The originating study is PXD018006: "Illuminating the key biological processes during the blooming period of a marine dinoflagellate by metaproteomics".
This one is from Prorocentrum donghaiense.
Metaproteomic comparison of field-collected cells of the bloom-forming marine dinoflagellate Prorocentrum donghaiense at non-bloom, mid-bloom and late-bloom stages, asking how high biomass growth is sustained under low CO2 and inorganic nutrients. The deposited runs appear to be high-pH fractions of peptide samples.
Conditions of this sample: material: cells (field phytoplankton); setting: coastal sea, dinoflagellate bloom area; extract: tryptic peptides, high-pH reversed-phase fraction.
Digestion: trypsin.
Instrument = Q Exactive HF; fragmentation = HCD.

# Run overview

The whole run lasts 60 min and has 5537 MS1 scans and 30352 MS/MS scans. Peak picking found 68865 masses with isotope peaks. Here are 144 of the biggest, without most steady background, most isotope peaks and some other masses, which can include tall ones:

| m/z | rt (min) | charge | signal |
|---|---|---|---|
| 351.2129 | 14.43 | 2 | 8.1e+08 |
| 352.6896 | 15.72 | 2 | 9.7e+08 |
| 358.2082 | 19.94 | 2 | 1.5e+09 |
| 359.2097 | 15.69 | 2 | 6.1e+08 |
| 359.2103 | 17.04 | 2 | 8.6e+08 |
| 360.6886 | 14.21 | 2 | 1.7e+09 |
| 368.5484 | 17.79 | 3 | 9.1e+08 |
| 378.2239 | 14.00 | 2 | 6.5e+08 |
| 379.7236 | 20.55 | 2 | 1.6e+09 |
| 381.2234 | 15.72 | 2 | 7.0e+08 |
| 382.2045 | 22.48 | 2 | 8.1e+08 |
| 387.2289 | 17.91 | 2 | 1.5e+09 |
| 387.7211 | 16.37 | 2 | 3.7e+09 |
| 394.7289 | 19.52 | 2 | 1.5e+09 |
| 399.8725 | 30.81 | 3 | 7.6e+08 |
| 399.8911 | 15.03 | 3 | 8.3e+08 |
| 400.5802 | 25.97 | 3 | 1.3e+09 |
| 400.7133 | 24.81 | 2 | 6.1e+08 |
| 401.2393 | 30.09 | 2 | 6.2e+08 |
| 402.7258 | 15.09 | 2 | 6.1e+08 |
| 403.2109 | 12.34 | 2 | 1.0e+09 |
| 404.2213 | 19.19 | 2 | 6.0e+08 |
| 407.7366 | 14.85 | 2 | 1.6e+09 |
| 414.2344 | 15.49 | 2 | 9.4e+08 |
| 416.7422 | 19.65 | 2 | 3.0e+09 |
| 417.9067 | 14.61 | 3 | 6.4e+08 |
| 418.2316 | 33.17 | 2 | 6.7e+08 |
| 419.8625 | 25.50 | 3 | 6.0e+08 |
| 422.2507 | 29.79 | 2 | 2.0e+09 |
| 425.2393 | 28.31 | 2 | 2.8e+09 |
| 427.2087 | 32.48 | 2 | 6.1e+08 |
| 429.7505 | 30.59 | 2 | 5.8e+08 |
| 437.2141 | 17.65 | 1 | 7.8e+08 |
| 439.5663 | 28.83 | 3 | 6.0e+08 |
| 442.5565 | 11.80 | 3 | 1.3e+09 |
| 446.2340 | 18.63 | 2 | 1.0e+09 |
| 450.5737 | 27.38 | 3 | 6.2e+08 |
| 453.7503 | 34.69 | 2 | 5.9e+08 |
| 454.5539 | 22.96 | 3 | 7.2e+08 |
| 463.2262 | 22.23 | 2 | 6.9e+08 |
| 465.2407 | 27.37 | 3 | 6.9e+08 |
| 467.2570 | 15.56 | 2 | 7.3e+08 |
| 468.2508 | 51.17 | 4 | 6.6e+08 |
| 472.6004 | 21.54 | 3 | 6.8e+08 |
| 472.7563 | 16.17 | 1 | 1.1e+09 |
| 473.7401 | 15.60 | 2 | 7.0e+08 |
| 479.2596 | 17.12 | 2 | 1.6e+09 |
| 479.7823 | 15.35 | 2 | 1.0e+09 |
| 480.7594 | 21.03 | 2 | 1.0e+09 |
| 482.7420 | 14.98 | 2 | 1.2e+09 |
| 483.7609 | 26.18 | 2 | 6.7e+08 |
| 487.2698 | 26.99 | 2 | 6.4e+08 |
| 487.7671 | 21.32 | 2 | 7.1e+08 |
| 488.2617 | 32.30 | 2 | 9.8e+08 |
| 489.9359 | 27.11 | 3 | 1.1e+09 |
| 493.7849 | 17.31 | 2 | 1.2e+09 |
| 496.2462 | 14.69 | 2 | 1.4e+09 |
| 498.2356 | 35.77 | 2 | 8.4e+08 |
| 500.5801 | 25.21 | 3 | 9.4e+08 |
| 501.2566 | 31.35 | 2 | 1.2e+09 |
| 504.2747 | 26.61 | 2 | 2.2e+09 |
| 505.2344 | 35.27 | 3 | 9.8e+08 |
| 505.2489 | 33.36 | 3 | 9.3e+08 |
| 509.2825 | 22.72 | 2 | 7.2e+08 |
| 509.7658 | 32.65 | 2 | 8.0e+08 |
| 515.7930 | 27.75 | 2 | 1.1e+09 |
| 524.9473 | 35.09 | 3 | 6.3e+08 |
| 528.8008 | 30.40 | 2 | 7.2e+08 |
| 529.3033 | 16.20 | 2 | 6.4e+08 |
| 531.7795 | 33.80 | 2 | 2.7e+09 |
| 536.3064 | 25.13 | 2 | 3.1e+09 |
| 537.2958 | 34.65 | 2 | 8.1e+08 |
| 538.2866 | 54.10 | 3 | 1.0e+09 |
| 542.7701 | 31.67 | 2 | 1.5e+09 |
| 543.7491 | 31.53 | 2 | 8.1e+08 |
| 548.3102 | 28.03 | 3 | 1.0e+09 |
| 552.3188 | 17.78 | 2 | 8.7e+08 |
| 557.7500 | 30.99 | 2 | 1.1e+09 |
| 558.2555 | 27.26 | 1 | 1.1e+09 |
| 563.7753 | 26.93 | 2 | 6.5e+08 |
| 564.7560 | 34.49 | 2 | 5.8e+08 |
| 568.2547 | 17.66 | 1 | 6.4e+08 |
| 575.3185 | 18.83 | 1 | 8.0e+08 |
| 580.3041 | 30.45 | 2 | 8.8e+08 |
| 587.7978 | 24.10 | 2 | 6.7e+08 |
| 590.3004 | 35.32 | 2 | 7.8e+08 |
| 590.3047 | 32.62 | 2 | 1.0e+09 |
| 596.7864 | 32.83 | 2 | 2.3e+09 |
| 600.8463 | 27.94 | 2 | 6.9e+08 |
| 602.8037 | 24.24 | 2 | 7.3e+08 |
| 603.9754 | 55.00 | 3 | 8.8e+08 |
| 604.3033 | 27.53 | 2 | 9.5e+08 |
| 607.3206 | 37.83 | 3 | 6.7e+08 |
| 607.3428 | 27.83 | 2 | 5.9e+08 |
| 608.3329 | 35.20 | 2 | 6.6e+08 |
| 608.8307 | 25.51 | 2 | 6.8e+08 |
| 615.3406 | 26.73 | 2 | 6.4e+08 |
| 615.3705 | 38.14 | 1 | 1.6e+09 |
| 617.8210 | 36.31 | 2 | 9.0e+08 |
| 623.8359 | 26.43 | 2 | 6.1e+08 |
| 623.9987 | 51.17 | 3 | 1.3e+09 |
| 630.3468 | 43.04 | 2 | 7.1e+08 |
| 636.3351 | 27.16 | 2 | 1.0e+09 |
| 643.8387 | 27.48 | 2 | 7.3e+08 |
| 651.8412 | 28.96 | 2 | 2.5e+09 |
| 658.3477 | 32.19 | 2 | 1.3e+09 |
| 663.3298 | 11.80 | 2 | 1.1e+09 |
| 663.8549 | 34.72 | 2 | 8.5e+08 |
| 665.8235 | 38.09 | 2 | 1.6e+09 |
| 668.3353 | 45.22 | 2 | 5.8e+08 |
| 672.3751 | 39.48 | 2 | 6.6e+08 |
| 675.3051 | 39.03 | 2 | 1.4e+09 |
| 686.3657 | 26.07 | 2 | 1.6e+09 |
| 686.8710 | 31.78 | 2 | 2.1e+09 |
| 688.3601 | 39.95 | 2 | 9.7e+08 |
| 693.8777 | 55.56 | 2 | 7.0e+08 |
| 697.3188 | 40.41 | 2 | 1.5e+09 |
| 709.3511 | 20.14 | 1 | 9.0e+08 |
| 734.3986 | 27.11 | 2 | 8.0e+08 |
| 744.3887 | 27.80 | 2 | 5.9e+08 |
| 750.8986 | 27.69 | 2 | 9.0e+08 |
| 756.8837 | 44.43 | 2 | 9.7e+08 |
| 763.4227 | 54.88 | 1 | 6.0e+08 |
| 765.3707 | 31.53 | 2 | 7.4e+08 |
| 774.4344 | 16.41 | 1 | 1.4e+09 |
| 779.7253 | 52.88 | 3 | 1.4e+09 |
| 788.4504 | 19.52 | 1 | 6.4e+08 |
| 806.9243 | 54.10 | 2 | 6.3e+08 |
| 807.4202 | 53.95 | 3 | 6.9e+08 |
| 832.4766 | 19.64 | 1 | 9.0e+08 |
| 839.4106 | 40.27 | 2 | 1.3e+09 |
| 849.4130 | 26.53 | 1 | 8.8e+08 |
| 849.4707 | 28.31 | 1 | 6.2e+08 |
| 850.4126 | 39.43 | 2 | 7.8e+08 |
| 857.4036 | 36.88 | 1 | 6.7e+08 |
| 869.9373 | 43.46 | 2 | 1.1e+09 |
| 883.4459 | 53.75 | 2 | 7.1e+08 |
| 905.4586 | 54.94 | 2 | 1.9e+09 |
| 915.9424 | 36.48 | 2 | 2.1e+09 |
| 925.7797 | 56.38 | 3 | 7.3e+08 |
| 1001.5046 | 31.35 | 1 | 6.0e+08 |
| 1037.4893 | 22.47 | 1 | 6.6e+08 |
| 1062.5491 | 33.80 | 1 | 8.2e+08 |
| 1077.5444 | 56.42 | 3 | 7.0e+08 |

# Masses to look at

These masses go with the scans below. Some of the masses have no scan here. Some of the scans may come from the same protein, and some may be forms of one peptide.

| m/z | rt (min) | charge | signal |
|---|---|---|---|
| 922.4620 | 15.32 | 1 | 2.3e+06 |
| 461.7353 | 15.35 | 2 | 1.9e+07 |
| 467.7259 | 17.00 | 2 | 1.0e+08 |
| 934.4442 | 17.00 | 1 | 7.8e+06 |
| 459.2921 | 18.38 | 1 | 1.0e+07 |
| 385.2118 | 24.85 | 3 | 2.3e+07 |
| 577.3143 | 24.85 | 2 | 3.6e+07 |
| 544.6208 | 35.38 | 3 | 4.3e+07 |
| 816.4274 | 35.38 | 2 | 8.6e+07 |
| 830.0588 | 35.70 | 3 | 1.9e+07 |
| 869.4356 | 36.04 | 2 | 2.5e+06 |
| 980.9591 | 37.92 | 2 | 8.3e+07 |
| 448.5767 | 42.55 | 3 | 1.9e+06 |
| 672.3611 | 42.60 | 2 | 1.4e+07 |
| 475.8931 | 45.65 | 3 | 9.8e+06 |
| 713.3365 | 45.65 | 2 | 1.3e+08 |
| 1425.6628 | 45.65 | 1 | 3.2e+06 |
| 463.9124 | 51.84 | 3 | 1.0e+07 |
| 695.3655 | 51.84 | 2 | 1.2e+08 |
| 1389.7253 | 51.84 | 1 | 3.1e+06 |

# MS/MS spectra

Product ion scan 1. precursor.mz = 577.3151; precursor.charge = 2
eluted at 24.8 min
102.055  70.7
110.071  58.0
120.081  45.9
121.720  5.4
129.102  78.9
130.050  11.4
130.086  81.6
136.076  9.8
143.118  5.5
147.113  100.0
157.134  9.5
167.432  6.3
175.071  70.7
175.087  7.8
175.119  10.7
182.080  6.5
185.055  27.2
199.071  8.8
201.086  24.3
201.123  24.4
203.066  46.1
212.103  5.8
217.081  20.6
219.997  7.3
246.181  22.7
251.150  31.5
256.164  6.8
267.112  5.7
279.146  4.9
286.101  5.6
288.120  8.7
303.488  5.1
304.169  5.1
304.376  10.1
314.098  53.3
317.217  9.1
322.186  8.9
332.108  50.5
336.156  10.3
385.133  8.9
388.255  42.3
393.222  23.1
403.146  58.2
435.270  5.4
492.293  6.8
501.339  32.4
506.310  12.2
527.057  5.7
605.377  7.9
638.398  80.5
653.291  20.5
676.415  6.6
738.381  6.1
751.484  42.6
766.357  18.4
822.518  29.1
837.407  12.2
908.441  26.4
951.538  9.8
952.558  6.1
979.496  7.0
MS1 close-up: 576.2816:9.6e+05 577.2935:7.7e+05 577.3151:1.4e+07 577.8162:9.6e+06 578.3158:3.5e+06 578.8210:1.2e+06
Shortlist:
1) DSEAIHLAAVK (secure, 99%)
Protein: PRP1 splicing factor N-terminal domain-containing protein (PCOR1329_LOCUS30901, A0ABN9SMP7, Prorocentrum cordatum)
Peak annotations:
mz,ion
147.11,y1+
246.18,y2+
317.22,y3+
388.26,y4+
501.34,y5+
638.40,y6+
751.48,y7+
822.52,y8+
203.07,b2+
332.11,b3+
403.15,b4+
653.29,b6+
837.41,b8+
908.44,b9+
129.10,y1-H2O+
130.09,y1-NH3+
185.06,b2-H2O+
314.10,b3-H2O+
385.13,b4-H2O+
175.07,a2+
199.07,int SE-H2O
201.09,int EA
217.08,int SE
251.15,int IH
256.16,int LAA
288.12,int SEA
322.19,int AIH
393.22,int HLAA
435.27,int AIHL
102.06,imm(E)
110.07,imm(H)

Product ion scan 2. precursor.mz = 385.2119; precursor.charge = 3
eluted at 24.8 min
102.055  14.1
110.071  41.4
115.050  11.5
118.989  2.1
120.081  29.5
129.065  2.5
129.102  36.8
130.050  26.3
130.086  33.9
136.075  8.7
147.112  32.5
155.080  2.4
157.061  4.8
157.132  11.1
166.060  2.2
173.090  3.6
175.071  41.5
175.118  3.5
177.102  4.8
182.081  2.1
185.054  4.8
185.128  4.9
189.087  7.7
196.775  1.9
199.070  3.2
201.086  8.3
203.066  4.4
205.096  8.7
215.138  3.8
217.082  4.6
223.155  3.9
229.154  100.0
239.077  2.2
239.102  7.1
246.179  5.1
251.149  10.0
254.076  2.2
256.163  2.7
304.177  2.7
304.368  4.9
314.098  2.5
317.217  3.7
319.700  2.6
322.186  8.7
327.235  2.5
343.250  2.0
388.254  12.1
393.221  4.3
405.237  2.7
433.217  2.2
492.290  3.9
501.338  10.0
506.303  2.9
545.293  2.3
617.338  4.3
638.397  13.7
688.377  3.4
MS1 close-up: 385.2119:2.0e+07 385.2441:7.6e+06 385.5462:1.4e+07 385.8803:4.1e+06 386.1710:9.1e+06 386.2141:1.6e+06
Same neutral mass as scan 1, in a different charge state and at about the same time. The peaks in common include scan 1's b2+, y1+, y2+, y3+, y4+, y5+ and y6+.
Shortlist:
1) DSEAIHLAAVK (secure, 99%)
Protein: PRP1 splicing factor N-terminal domain-containing protein (PCOR1329_LOCUS30901, A0ABN9SMP7, Prorocentrum cordatum)
Peak annotations:
mz,ion
147.11,y1+
246.18,y2+
317.22,y3+
388.25,y4+
501.34,y5+
638.40,y6+
319.70,y6++
203.07,b2+
129.10,y1-H2O+
130.09,y1-NH3+
229.15,y2-NH3+
185.05,b2-H2O+
314.10,b3-H2O+
175.07,a2+
157.13,int AI-CO
173.09,int EA-CO
185.13,int AI
189.09,int SE-CO
199.07,int SE-H2O
201.09,int EA
217.08,int SE
223.16,int IH-CO
251.15,int IH
256.16,int LAA
322.19,int AIH
393.22,int HLAA
102.06,imm(E)
110.07,imm(H)

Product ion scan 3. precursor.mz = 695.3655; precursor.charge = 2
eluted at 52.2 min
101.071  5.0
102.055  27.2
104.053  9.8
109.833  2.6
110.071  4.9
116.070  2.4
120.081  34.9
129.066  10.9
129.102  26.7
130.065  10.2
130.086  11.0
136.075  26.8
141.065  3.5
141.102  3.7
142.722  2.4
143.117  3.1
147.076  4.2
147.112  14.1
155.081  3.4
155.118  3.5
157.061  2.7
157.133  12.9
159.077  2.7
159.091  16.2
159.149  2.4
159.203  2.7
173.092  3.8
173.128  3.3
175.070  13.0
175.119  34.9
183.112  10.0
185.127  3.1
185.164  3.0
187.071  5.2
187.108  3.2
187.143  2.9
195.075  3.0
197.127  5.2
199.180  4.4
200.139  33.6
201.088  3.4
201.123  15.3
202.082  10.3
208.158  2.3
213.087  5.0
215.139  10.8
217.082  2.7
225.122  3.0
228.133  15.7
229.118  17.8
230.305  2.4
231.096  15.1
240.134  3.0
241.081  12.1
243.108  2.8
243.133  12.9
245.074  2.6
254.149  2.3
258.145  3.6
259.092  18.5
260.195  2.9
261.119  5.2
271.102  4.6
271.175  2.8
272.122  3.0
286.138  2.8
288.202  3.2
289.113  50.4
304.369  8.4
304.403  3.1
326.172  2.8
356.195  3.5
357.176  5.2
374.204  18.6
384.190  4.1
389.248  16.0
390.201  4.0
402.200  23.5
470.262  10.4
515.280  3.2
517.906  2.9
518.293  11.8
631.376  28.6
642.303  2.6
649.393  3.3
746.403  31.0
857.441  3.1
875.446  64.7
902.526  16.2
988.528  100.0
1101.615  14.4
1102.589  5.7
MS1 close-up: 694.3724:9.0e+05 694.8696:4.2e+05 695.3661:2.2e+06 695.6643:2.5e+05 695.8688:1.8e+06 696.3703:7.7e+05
Shortlist:
1) SSNILEDIETLR (secure, 99%)
Protein: Coatomer subunit delta (PCOR1329_LOCUS25487, A0ABN9S0V0, Prorocentrum cordatum)
Peak annotations:
mz,ion
175.12,y1+
288.20,y2+
389.25,y3+
518.29,y4+
631.38,y5+
746.40,y6+
875.45,y7+
988.53,y8+
1101.62,y9+
175.07,b2+
289.11,b3+
402.20,b4+
515.28,b5+
271.18,y2-NH3+
857.44,y7-H2O+
157.06,b2-H2O+
271.10,b3-H2O+
384.19,b4-H2O+
147.08,a2+
261.12,a3+
374.20,a4+
187.14,int TL-CO
197.13,int TL-H2O
200.14,int NI-CO
201.12,int DI-CO
202.08,int SN
213.09,int ET-H2O
215.14,int TL
217.08,int ED-CO
225.12,int LE-H2O
228.13,int NI
229.12,int DI
231.10,int ET
243.13,int LE
245.07,int ED
470.26,int NILE
102.06,imm(E)

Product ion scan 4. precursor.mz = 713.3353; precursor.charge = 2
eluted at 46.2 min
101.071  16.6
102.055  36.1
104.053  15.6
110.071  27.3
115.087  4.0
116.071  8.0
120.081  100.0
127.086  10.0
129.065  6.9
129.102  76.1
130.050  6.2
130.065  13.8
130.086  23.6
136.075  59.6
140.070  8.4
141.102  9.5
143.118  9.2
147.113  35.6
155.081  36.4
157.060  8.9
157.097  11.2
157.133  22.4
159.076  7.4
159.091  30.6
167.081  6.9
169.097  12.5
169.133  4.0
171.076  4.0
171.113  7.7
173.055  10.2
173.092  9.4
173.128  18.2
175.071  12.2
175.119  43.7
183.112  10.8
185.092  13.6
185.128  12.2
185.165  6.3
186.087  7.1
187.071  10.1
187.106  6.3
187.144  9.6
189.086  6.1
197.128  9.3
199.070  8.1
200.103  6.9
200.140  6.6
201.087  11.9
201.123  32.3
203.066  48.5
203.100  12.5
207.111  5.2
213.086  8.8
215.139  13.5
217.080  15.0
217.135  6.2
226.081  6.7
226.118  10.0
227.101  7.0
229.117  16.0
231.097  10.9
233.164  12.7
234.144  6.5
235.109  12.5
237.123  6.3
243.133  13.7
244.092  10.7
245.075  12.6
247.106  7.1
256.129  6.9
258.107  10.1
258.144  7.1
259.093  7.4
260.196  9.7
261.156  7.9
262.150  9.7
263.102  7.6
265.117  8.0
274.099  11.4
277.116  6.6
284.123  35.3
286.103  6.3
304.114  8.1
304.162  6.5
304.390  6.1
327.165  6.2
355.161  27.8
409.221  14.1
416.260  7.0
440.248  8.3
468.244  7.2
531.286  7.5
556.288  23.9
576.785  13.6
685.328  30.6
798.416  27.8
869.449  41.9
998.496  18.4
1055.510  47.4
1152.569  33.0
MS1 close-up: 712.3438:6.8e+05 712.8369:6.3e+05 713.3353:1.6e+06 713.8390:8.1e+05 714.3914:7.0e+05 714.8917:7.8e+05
Shortlist:
1) SDAPGEALEFFSR (secure, 99%)
Protein: PsbP C-terminal domain-containing protein (PCOR1329_LOCUS35069, A0ABN9T358, Prorocentrum cordatum)
Peak annotations:
mz,ion
175.12,y1+
262.15,y2+
409.22,y3+
556.29,y4+
685.33,y5+
798.42,y6+
869.45,y7+
998.50,y8+
1055.51,y9+
1152.57,y10+
576.79,y10++
203.07,b2+
274.10,b3+
175.07,a2+
226.12,int APG
258.11,int GEA
284.12,int DAP
355.16,int APGE
468.24,int PGEAL
102.06,imm(E)
120.08,imm(F)

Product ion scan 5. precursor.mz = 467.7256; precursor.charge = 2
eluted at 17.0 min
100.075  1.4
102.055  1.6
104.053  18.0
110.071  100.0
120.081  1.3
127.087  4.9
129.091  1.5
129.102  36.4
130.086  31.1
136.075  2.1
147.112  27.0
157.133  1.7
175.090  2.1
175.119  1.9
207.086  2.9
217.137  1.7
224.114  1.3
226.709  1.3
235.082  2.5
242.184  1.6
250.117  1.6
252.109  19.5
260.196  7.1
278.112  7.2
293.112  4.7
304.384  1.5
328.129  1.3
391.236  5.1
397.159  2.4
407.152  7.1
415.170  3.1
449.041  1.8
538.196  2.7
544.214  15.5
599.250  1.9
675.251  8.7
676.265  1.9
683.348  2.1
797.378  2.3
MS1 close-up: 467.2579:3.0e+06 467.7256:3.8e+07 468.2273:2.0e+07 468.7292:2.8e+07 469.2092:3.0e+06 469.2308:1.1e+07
Shortlist:
1) HNYEMLK (secure, 99%)
Protein: Uncharacterized protein (PCOR1329_LOCUS59304, A0ABN9VN08, Prorocentrum cordatum)
Peak annotations:
mz,ion
147.11,y1+
260.20,y2+
391.24,y3+
683.35,y5+
797.38,y6+
252.11,b2+
415.17,b3+
544.21,b4+
675.25,b5+
129.10,y1-H2O+
130.09,y1-NH3+
242.18,y2-H2O+
235.08,b2-NH3+
397.16,b3-H2O+
224.11,a2+
250.12,int NY-CO
278.11,int NY
293.11,int YE
407.15,int NYE
538.20,int NYEM
102.06,imm(E)
104.05,imm(M)
110.07,imm(H)
136.08,imm(Y)

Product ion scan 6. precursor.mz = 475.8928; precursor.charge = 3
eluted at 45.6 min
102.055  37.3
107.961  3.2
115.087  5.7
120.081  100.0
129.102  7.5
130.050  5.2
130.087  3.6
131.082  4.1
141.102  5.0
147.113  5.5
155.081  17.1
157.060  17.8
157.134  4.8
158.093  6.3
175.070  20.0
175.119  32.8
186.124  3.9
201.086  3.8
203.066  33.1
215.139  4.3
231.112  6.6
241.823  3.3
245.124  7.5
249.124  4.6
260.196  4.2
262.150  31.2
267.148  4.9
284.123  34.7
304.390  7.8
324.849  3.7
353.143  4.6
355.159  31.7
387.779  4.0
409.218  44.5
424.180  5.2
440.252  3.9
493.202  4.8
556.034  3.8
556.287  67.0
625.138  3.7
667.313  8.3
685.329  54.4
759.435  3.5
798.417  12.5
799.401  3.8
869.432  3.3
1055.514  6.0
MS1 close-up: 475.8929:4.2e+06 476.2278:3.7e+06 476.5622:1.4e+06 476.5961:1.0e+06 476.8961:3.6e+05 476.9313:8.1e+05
Same neutral mass as scan 4, in a different charge state. Recurring here: that scan's b2+, y1+, y2+, y3+, y4+, y5+, y6+ and y9+.
Shortlist:
1) SDAPGEALEFFSR (secure, 99%)
Protein: PsbP C-terminal domain-containing protein (PCOR1329_LOCUS35069, A0ABN9T358, Prorocentrum cordatum)
Peak annotations:
mz,ion
175.12,y1+
262.15,y2+
409.22,y3+
556.29,y4+
685.33,y5+
798.42,y6+
1055.51,y9+
203.07,b2+
158.09,y1-NH3+
245.12,y2-NH3+
667.31,y5-H2O+
353.14,b4-H2O+
175.07,a2+
155.08,int PG
201.09,int EA
284.12,int DAP
355.16,int APGE
102.06,imm(E)
120.08,imm(F)

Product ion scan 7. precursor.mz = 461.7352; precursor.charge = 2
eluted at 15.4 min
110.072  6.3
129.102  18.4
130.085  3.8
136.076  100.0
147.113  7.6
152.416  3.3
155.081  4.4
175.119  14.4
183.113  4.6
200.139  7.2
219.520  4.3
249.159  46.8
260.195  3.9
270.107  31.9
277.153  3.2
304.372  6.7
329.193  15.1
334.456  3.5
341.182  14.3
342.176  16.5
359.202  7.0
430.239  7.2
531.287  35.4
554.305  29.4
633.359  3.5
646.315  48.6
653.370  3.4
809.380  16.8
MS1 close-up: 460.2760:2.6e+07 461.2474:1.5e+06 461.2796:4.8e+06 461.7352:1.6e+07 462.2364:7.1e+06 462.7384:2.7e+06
Shortlist:
1) LYDTAPSR (probable, 95%)
Protein: carnosine N-methyltransferase (PCOR1329_LOCUS43425, A0ABN9TY69, Prorocentrum cordatum)
Peak annotations:
mz,ion
175.12,y1+
359.20,y3+
430.24,y4+
531.29,y5+
646.32,y6+
809.38,y7+
277.15,b2+
342.18,y3-NH3+
249.16,a2+
136.08,imm(Y)

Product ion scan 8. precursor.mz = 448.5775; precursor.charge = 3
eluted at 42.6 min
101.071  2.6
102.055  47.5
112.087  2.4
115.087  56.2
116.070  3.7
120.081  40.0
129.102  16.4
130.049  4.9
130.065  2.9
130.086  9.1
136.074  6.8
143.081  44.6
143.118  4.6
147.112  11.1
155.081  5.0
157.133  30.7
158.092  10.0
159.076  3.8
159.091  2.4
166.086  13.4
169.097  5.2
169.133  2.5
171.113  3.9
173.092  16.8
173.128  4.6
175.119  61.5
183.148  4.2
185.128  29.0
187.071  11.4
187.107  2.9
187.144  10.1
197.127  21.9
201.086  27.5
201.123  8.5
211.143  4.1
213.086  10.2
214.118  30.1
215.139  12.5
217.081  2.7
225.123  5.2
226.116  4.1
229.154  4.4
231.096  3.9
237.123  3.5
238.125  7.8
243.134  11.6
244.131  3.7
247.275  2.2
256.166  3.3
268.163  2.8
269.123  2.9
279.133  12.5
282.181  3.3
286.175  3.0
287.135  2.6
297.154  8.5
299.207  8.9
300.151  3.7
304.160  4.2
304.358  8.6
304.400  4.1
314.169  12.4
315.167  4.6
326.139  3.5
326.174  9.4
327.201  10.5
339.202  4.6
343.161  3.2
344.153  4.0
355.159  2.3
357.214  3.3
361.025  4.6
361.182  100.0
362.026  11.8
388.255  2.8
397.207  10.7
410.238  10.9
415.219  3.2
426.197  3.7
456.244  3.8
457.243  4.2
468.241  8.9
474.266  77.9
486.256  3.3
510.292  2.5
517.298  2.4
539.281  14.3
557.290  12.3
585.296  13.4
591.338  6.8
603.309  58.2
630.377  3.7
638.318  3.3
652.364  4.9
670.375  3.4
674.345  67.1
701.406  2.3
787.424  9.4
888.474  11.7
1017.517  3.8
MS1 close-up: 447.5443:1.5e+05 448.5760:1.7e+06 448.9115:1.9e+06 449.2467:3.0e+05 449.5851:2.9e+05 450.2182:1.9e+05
Shortlist:
1) AAALETLAELGER (secure, 99%)
Protein: Uncharacterized protein (PCOR1329_LOCUS31797, A0ABN9SR03, Prorocentrum cordatum)
Peak annotations:
mz,ion
175.12,y1+
304.16,y2+
361.18,y3+
474.27,y4+
603.31,y5+
674.35,y6+
787.42,y7+
888.47,y8+
1017.52,y9+
143.08,b2+
214.12,b3+
327.20,b4+
456.24,b5+
557.29,b6+
670.38,b7+
158.09,y1-NH3+
287.14,y2-NH3+
344.15,y3-NH3+
457.24,y4-NH3+
585.30,y5-H2O+
539.28,b6-H2O+
652.36,b7-H2O+
115.09,a2+
299.21,a4+
143.12,int LG-CO
157.13,int AL-CO
159.08,int GE-CO
171.11,int LG
173.09,int AE-CO
185.13,int AL
187.07,int GE
187.14,int TL-CO
197.13,int TL-H2O
201.09,int AE
213.09,int ET-H2O
215.14,int TL
225.12,int LE-H2O
231.10,int ET
243.13,int LE
256.17,int AAL
268.16,int TLA-H2O
286.18,int TLA
314.17,int ALE
415.22,int ALET
102.06,imm(E)
112.09,imm(R-NH3)

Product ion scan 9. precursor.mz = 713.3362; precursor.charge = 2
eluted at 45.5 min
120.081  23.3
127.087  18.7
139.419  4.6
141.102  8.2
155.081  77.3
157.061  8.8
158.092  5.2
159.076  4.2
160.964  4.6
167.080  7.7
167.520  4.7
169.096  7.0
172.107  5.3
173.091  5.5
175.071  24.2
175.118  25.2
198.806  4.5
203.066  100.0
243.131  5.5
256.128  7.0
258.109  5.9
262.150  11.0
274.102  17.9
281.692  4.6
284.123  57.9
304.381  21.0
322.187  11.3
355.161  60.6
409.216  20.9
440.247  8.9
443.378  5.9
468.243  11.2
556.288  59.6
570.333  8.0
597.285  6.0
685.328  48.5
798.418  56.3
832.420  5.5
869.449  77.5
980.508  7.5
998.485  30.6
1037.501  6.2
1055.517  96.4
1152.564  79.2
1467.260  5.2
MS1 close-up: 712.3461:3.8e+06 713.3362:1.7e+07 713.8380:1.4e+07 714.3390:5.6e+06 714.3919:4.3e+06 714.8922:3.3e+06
Same neutral mass as scan 6, in a different charge state and at about the same time. The peaks in common include that scan's b2+, y1+, y2+, y3+, y4+, y5+, y6+ and y9+.
Shortlist:
1) SDAPGEALEFFSR (secure, 99%)
Protein: PsbP C-terminal domain-containing protein (PCOR1329_LOCUS35069, A0ABN9T358, Prorocentrum cordatum)
Peak annotations:
mz,ion
175.12,y1+
262.15,y2+
409.22,y3+
556.29,y4+
685.33,y5+
798.42,y6+
869.45,y7+
998.49,y8+
1055.52,y9+
1152.56,y10+
203.07,b2+
274.10,b3+
158.09,y1-NH3+
1037.50,y9-H2O+
175.07,a2+
127.09,int PG-CO
141.10,int AP-CO
155.08,int PG
169.10,int AP
243.13,int LE
258.11,int GEA
284.12,int DAP
355.16,int APGE
468.24,int PGEAL
597.29,int PGEALE
120.08,imm(F)

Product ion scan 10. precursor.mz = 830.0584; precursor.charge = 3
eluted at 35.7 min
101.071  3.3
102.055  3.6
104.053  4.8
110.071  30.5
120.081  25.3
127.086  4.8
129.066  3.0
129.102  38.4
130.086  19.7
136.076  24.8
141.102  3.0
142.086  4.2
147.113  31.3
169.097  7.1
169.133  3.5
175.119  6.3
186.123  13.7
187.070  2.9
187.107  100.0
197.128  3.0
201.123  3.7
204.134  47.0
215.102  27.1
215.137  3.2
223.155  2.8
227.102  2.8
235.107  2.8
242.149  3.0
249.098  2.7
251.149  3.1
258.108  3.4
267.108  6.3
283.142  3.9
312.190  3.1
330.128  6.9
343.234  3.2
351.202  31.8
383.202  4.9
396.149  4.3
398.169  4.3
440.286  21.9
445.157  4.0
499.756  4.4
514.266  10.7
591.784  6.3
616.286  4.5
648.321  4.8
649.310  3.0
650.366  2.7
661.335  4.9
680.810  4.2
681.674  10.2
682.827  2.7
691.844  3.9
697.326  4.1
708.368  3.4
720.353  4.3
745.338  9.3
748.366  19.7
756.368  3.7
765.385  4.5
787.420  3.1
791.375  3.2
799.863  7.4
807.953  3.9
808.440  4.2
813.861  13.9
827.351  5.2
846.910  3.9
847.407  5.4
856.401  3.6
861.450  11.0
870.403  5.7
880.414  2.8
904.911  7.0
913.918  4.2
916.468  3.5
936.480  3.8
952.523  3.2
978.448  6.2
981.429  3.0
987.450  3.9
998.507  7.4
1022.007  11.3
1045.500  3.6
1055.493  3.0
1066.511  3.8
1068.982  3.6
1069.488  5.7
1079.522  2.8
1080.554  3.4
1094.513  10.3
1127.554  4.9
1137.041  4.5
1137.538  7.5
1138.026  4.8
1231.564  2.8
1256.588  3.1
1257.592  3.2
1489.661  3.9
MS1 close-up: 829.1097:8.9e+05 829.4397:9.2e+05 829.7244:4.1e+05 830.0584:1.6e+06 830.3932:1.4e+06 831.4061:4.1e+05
Shortlist:
1) DVDDPERPGIHEDHITFYFGK with an M+1 precursor (secure, 99%)
Protein: HTH OST-type domain-containing protein (PCOR1329_LOCUS41585, A0ABN9TSQ4, Prorocentrum cordatum)
Peak annotations:
mz,ion
147.11,y1+
204.13,y2+
351.20,y3+
514.27,y4+
661.34,y5+
1127.55,y9+
1256.59,y10+
697.33,y11++
1022.01,y17++
1079.52,y18++
1137.04,y19++
791.38,y20+++
215.10,b2+
330.13,b3+
445.16,b4+
827.35,b7+
981.43,b9+
1094.51,b10+
1231.56,b11+
616.29,b11++
680.81,b12++
913.92,b16++
987.45,b17++
1068.98,b18++
129.10,y1-H2O+
130.09,y1-NH3+
186.12,y2-H2O+
904.91,b16-H2O++
978.45,b17-H2O++
187.11,a2+
1066.51,a10+
197.13,int IT-H2O
215.14,int IT
223.16,int IH-CO
227.10,int PE
249.10,int HE-H2O
251.15,int IH
267.11,int HE
383.20,int PER
102.06,imm(E)
110.07,imm(H)
120.08,imm(F)
136.08,imm(Y)
1069.49,b18++ isotope
1137.54,y19++ isotope
1257.59,y10+ isotope

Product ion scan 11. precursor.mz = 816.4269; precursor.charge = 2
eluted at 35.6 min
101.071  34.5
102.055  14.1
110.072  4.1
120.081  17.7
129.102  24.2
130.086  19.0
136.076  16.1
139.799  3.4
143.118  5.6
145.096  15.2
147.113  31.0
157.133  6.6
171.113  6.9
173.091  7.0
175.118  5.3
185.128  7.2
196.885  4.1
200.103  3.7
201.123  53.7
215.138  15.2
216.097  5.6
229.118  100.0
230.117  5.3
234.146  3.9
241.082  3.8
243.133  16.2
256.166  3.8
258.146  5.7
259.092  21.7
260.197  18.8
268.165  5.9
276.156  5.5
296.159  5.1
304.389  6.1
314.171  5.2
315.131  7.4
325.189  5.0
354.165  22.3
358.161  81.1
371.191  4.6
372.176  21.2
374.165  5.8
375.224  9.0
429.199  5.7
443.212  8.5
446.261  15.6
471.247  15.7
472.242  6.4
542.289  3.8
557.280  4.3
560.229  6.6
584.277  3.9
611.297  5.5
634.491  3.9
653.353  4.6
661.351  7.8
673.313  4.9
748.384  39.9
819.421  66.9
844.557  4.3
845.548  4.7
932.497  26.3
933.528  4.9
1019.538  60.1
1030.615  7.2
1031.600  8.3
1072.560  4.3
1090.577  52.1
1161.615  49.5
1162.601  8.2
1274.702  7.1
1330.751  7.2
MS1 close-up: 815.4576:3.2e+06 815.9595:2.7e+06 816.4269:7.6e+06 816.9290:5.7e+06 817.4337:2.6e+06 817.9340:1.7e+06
Shortlist:
1) VEELAASIASSQADLK (secure, 99%)
Protein: Uncharacterized protein (PCOR1329_LOCUS59304, A0ABN9VN08, Prorocentrum cordatum)
Peak annotations:
mz,ion
147.11,y1+
260.20,y2+
375.22,y3+
446.26,y4+
661.35,y6+
748.38,y7+
819.42,y8+
932.50,y9+
1019.54,y10+
1090.58,y11+
1161.62,y12+
1274.70,y13+
229.12,b2+
358.16,b3+
471.25,b4+
129.10,y1-H2O+
130.09,y1-NH3+
1072.56,y11-H2O+
201.12,a2+
157.13,int LA-CO
185.13,int LA
200.10,int QA
215.14,int EL-CO
216.10,int SQ
241.08,int EE-H2O
243.13,int EL
256.17,int LAA
259.09,int EE
296.16,int ELA-H2O
314.17,int ELA
315.13,int QAD
354.17,int EEL-H2O
372.18,int EEL
374.17,int ASSQ
443.21,int EELA
101.07,imm(Q)
102.06,imm(E)

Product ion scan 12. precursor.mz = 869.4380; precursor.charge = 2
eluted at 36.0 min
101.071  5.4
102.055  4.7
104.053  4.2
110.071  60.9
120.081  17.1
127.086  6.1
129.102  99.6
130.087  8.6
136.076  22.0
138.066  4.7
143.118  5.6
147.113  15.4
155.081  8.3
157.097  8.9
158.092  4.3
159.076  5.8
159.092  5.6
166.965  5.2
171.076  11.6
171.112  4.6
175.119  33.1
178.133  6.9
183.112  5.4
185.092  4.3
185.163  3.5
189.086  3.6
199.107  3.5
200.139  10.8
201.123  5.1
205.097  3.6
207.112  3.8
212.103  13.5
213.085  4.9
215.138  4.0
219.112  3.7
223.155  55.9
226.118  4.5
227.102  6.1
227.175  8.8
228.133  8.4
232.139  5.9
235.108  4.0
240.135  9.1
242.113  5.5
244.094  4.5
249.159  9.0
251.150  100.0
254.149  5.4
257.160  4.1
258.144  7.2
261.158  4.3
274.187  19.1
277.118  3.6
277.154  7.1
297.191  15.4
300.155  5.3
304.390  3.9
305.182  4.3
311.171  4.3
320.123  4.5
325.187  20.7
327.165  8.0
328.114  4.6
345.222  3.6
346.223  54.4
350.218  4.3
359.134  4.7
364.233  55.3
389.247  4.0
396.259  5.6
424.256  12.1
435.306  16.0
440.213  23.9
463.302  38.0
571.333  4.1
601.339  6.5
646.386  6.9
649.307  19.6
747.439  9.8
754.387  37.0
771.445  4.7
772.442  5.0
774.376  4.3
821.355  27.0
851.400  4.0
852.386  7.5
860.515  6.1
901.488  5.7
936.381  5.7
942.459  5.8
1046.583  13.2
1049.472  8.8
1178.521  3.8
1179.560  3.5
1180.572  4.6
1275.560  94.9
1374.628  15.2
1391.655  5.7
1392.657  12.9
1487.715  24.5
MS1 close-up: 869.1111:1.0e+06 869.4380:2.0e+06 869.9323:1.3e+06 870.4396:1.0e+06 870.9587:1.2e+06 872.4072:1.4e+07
Shortlist: unassigned

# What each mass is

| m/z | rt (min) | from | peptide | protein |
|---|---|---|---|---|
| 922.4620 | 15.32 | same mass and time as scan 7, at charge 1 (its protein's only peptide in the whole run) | LYDTAPSR | carnosine N-methyltransferase (A0ABN9TY69) (rests on one peptide) |
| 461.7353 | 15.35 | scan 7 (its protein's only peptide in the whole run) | LYDTAPSR | carnosine N-methyltransferase (A0ABN9TY69) (rests on one peptide) |
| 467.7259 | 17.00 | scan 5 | HNYEMLK | Uncharacterized protein (A0ABN9VN08) |
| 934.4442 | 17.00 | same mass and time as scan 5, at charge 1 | HNYEMLK | Uncharacterized protein (A0ABN9VN08) |
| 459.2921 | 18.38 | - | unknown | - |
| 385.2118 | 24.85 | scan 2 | DSEAIHLAAVK | PRP1 splicing factor N-terminal domain-containing protein (A0ABN9SMP7) |
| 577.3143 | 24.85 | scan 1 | DSEAIHLAAVK | PRP1 splicing factor N-terminal domain-containing protein (A0ABN9SMP7) |
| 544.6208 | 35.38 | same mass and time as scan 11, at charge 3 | VEELAASIASSQADLK | Uncharacterized protein (A0ABN9VN08) |
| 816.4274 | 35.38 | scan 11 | VEELAASIASSQADLK | Uncharacterized protein (A0ABN9VN08) |
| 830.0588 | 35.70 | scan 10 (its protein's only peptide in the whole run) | DVDDPERPGIHEDHITFYFGK with an M+1 precursor | HTH OST-type domain-containing protein (A0ABN9TSQ4) (rests on one peptide) |
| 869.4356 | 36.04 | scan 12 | unknown | - |
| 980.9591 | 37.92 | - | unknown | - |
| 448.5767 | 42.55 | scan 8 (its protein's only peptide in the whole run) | AAALETLAELGER | Uncharacterized protein (A0ABN9SR03) (rests on one peptide) |
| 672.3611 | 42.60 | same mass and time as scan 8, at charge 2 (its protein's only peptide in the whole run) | AAALETLAELGER | Uncharacterized protein (A0ABN9SR03) (rests on one peptide) |
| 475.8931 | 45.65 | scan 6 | SDAPGEALEFFSR | PsbP C-terminal domain-containing protein (A0ABN9T358) |
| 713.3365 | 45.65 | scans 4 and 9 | SDAPGEALEFFSR | PsbP C-terminal domain-containing protein (A0ABN9T358) |
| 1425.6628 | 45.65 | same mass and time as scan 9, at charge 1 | SDAPGEALEFFSR | PsbP C-terminal domain-containing protein (A0ABN9T358) |
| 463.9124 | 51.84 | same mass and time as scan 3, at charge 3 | SSNILEDIETLR | Coatomer subunit delta (A0ABN9S0V0) |
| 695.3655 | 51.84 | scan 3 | SSNILEDIETLR | Coatomer subunit delta (A0ABN9S0V0) |
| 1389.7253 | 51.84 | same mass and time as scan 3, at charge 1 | SSNILEDIETLR | Coatomer subunit delta (A0ABN9S0V0) |

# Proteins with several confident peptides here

- Scans 5 and 11: 2 peptides of Uncharacterized protein (PCOR1329_LOCUS59304, A0ABN9VN08, Prorocentrum cordatum). These scans cover residues 55-70 and 206-212 of its 320 residues.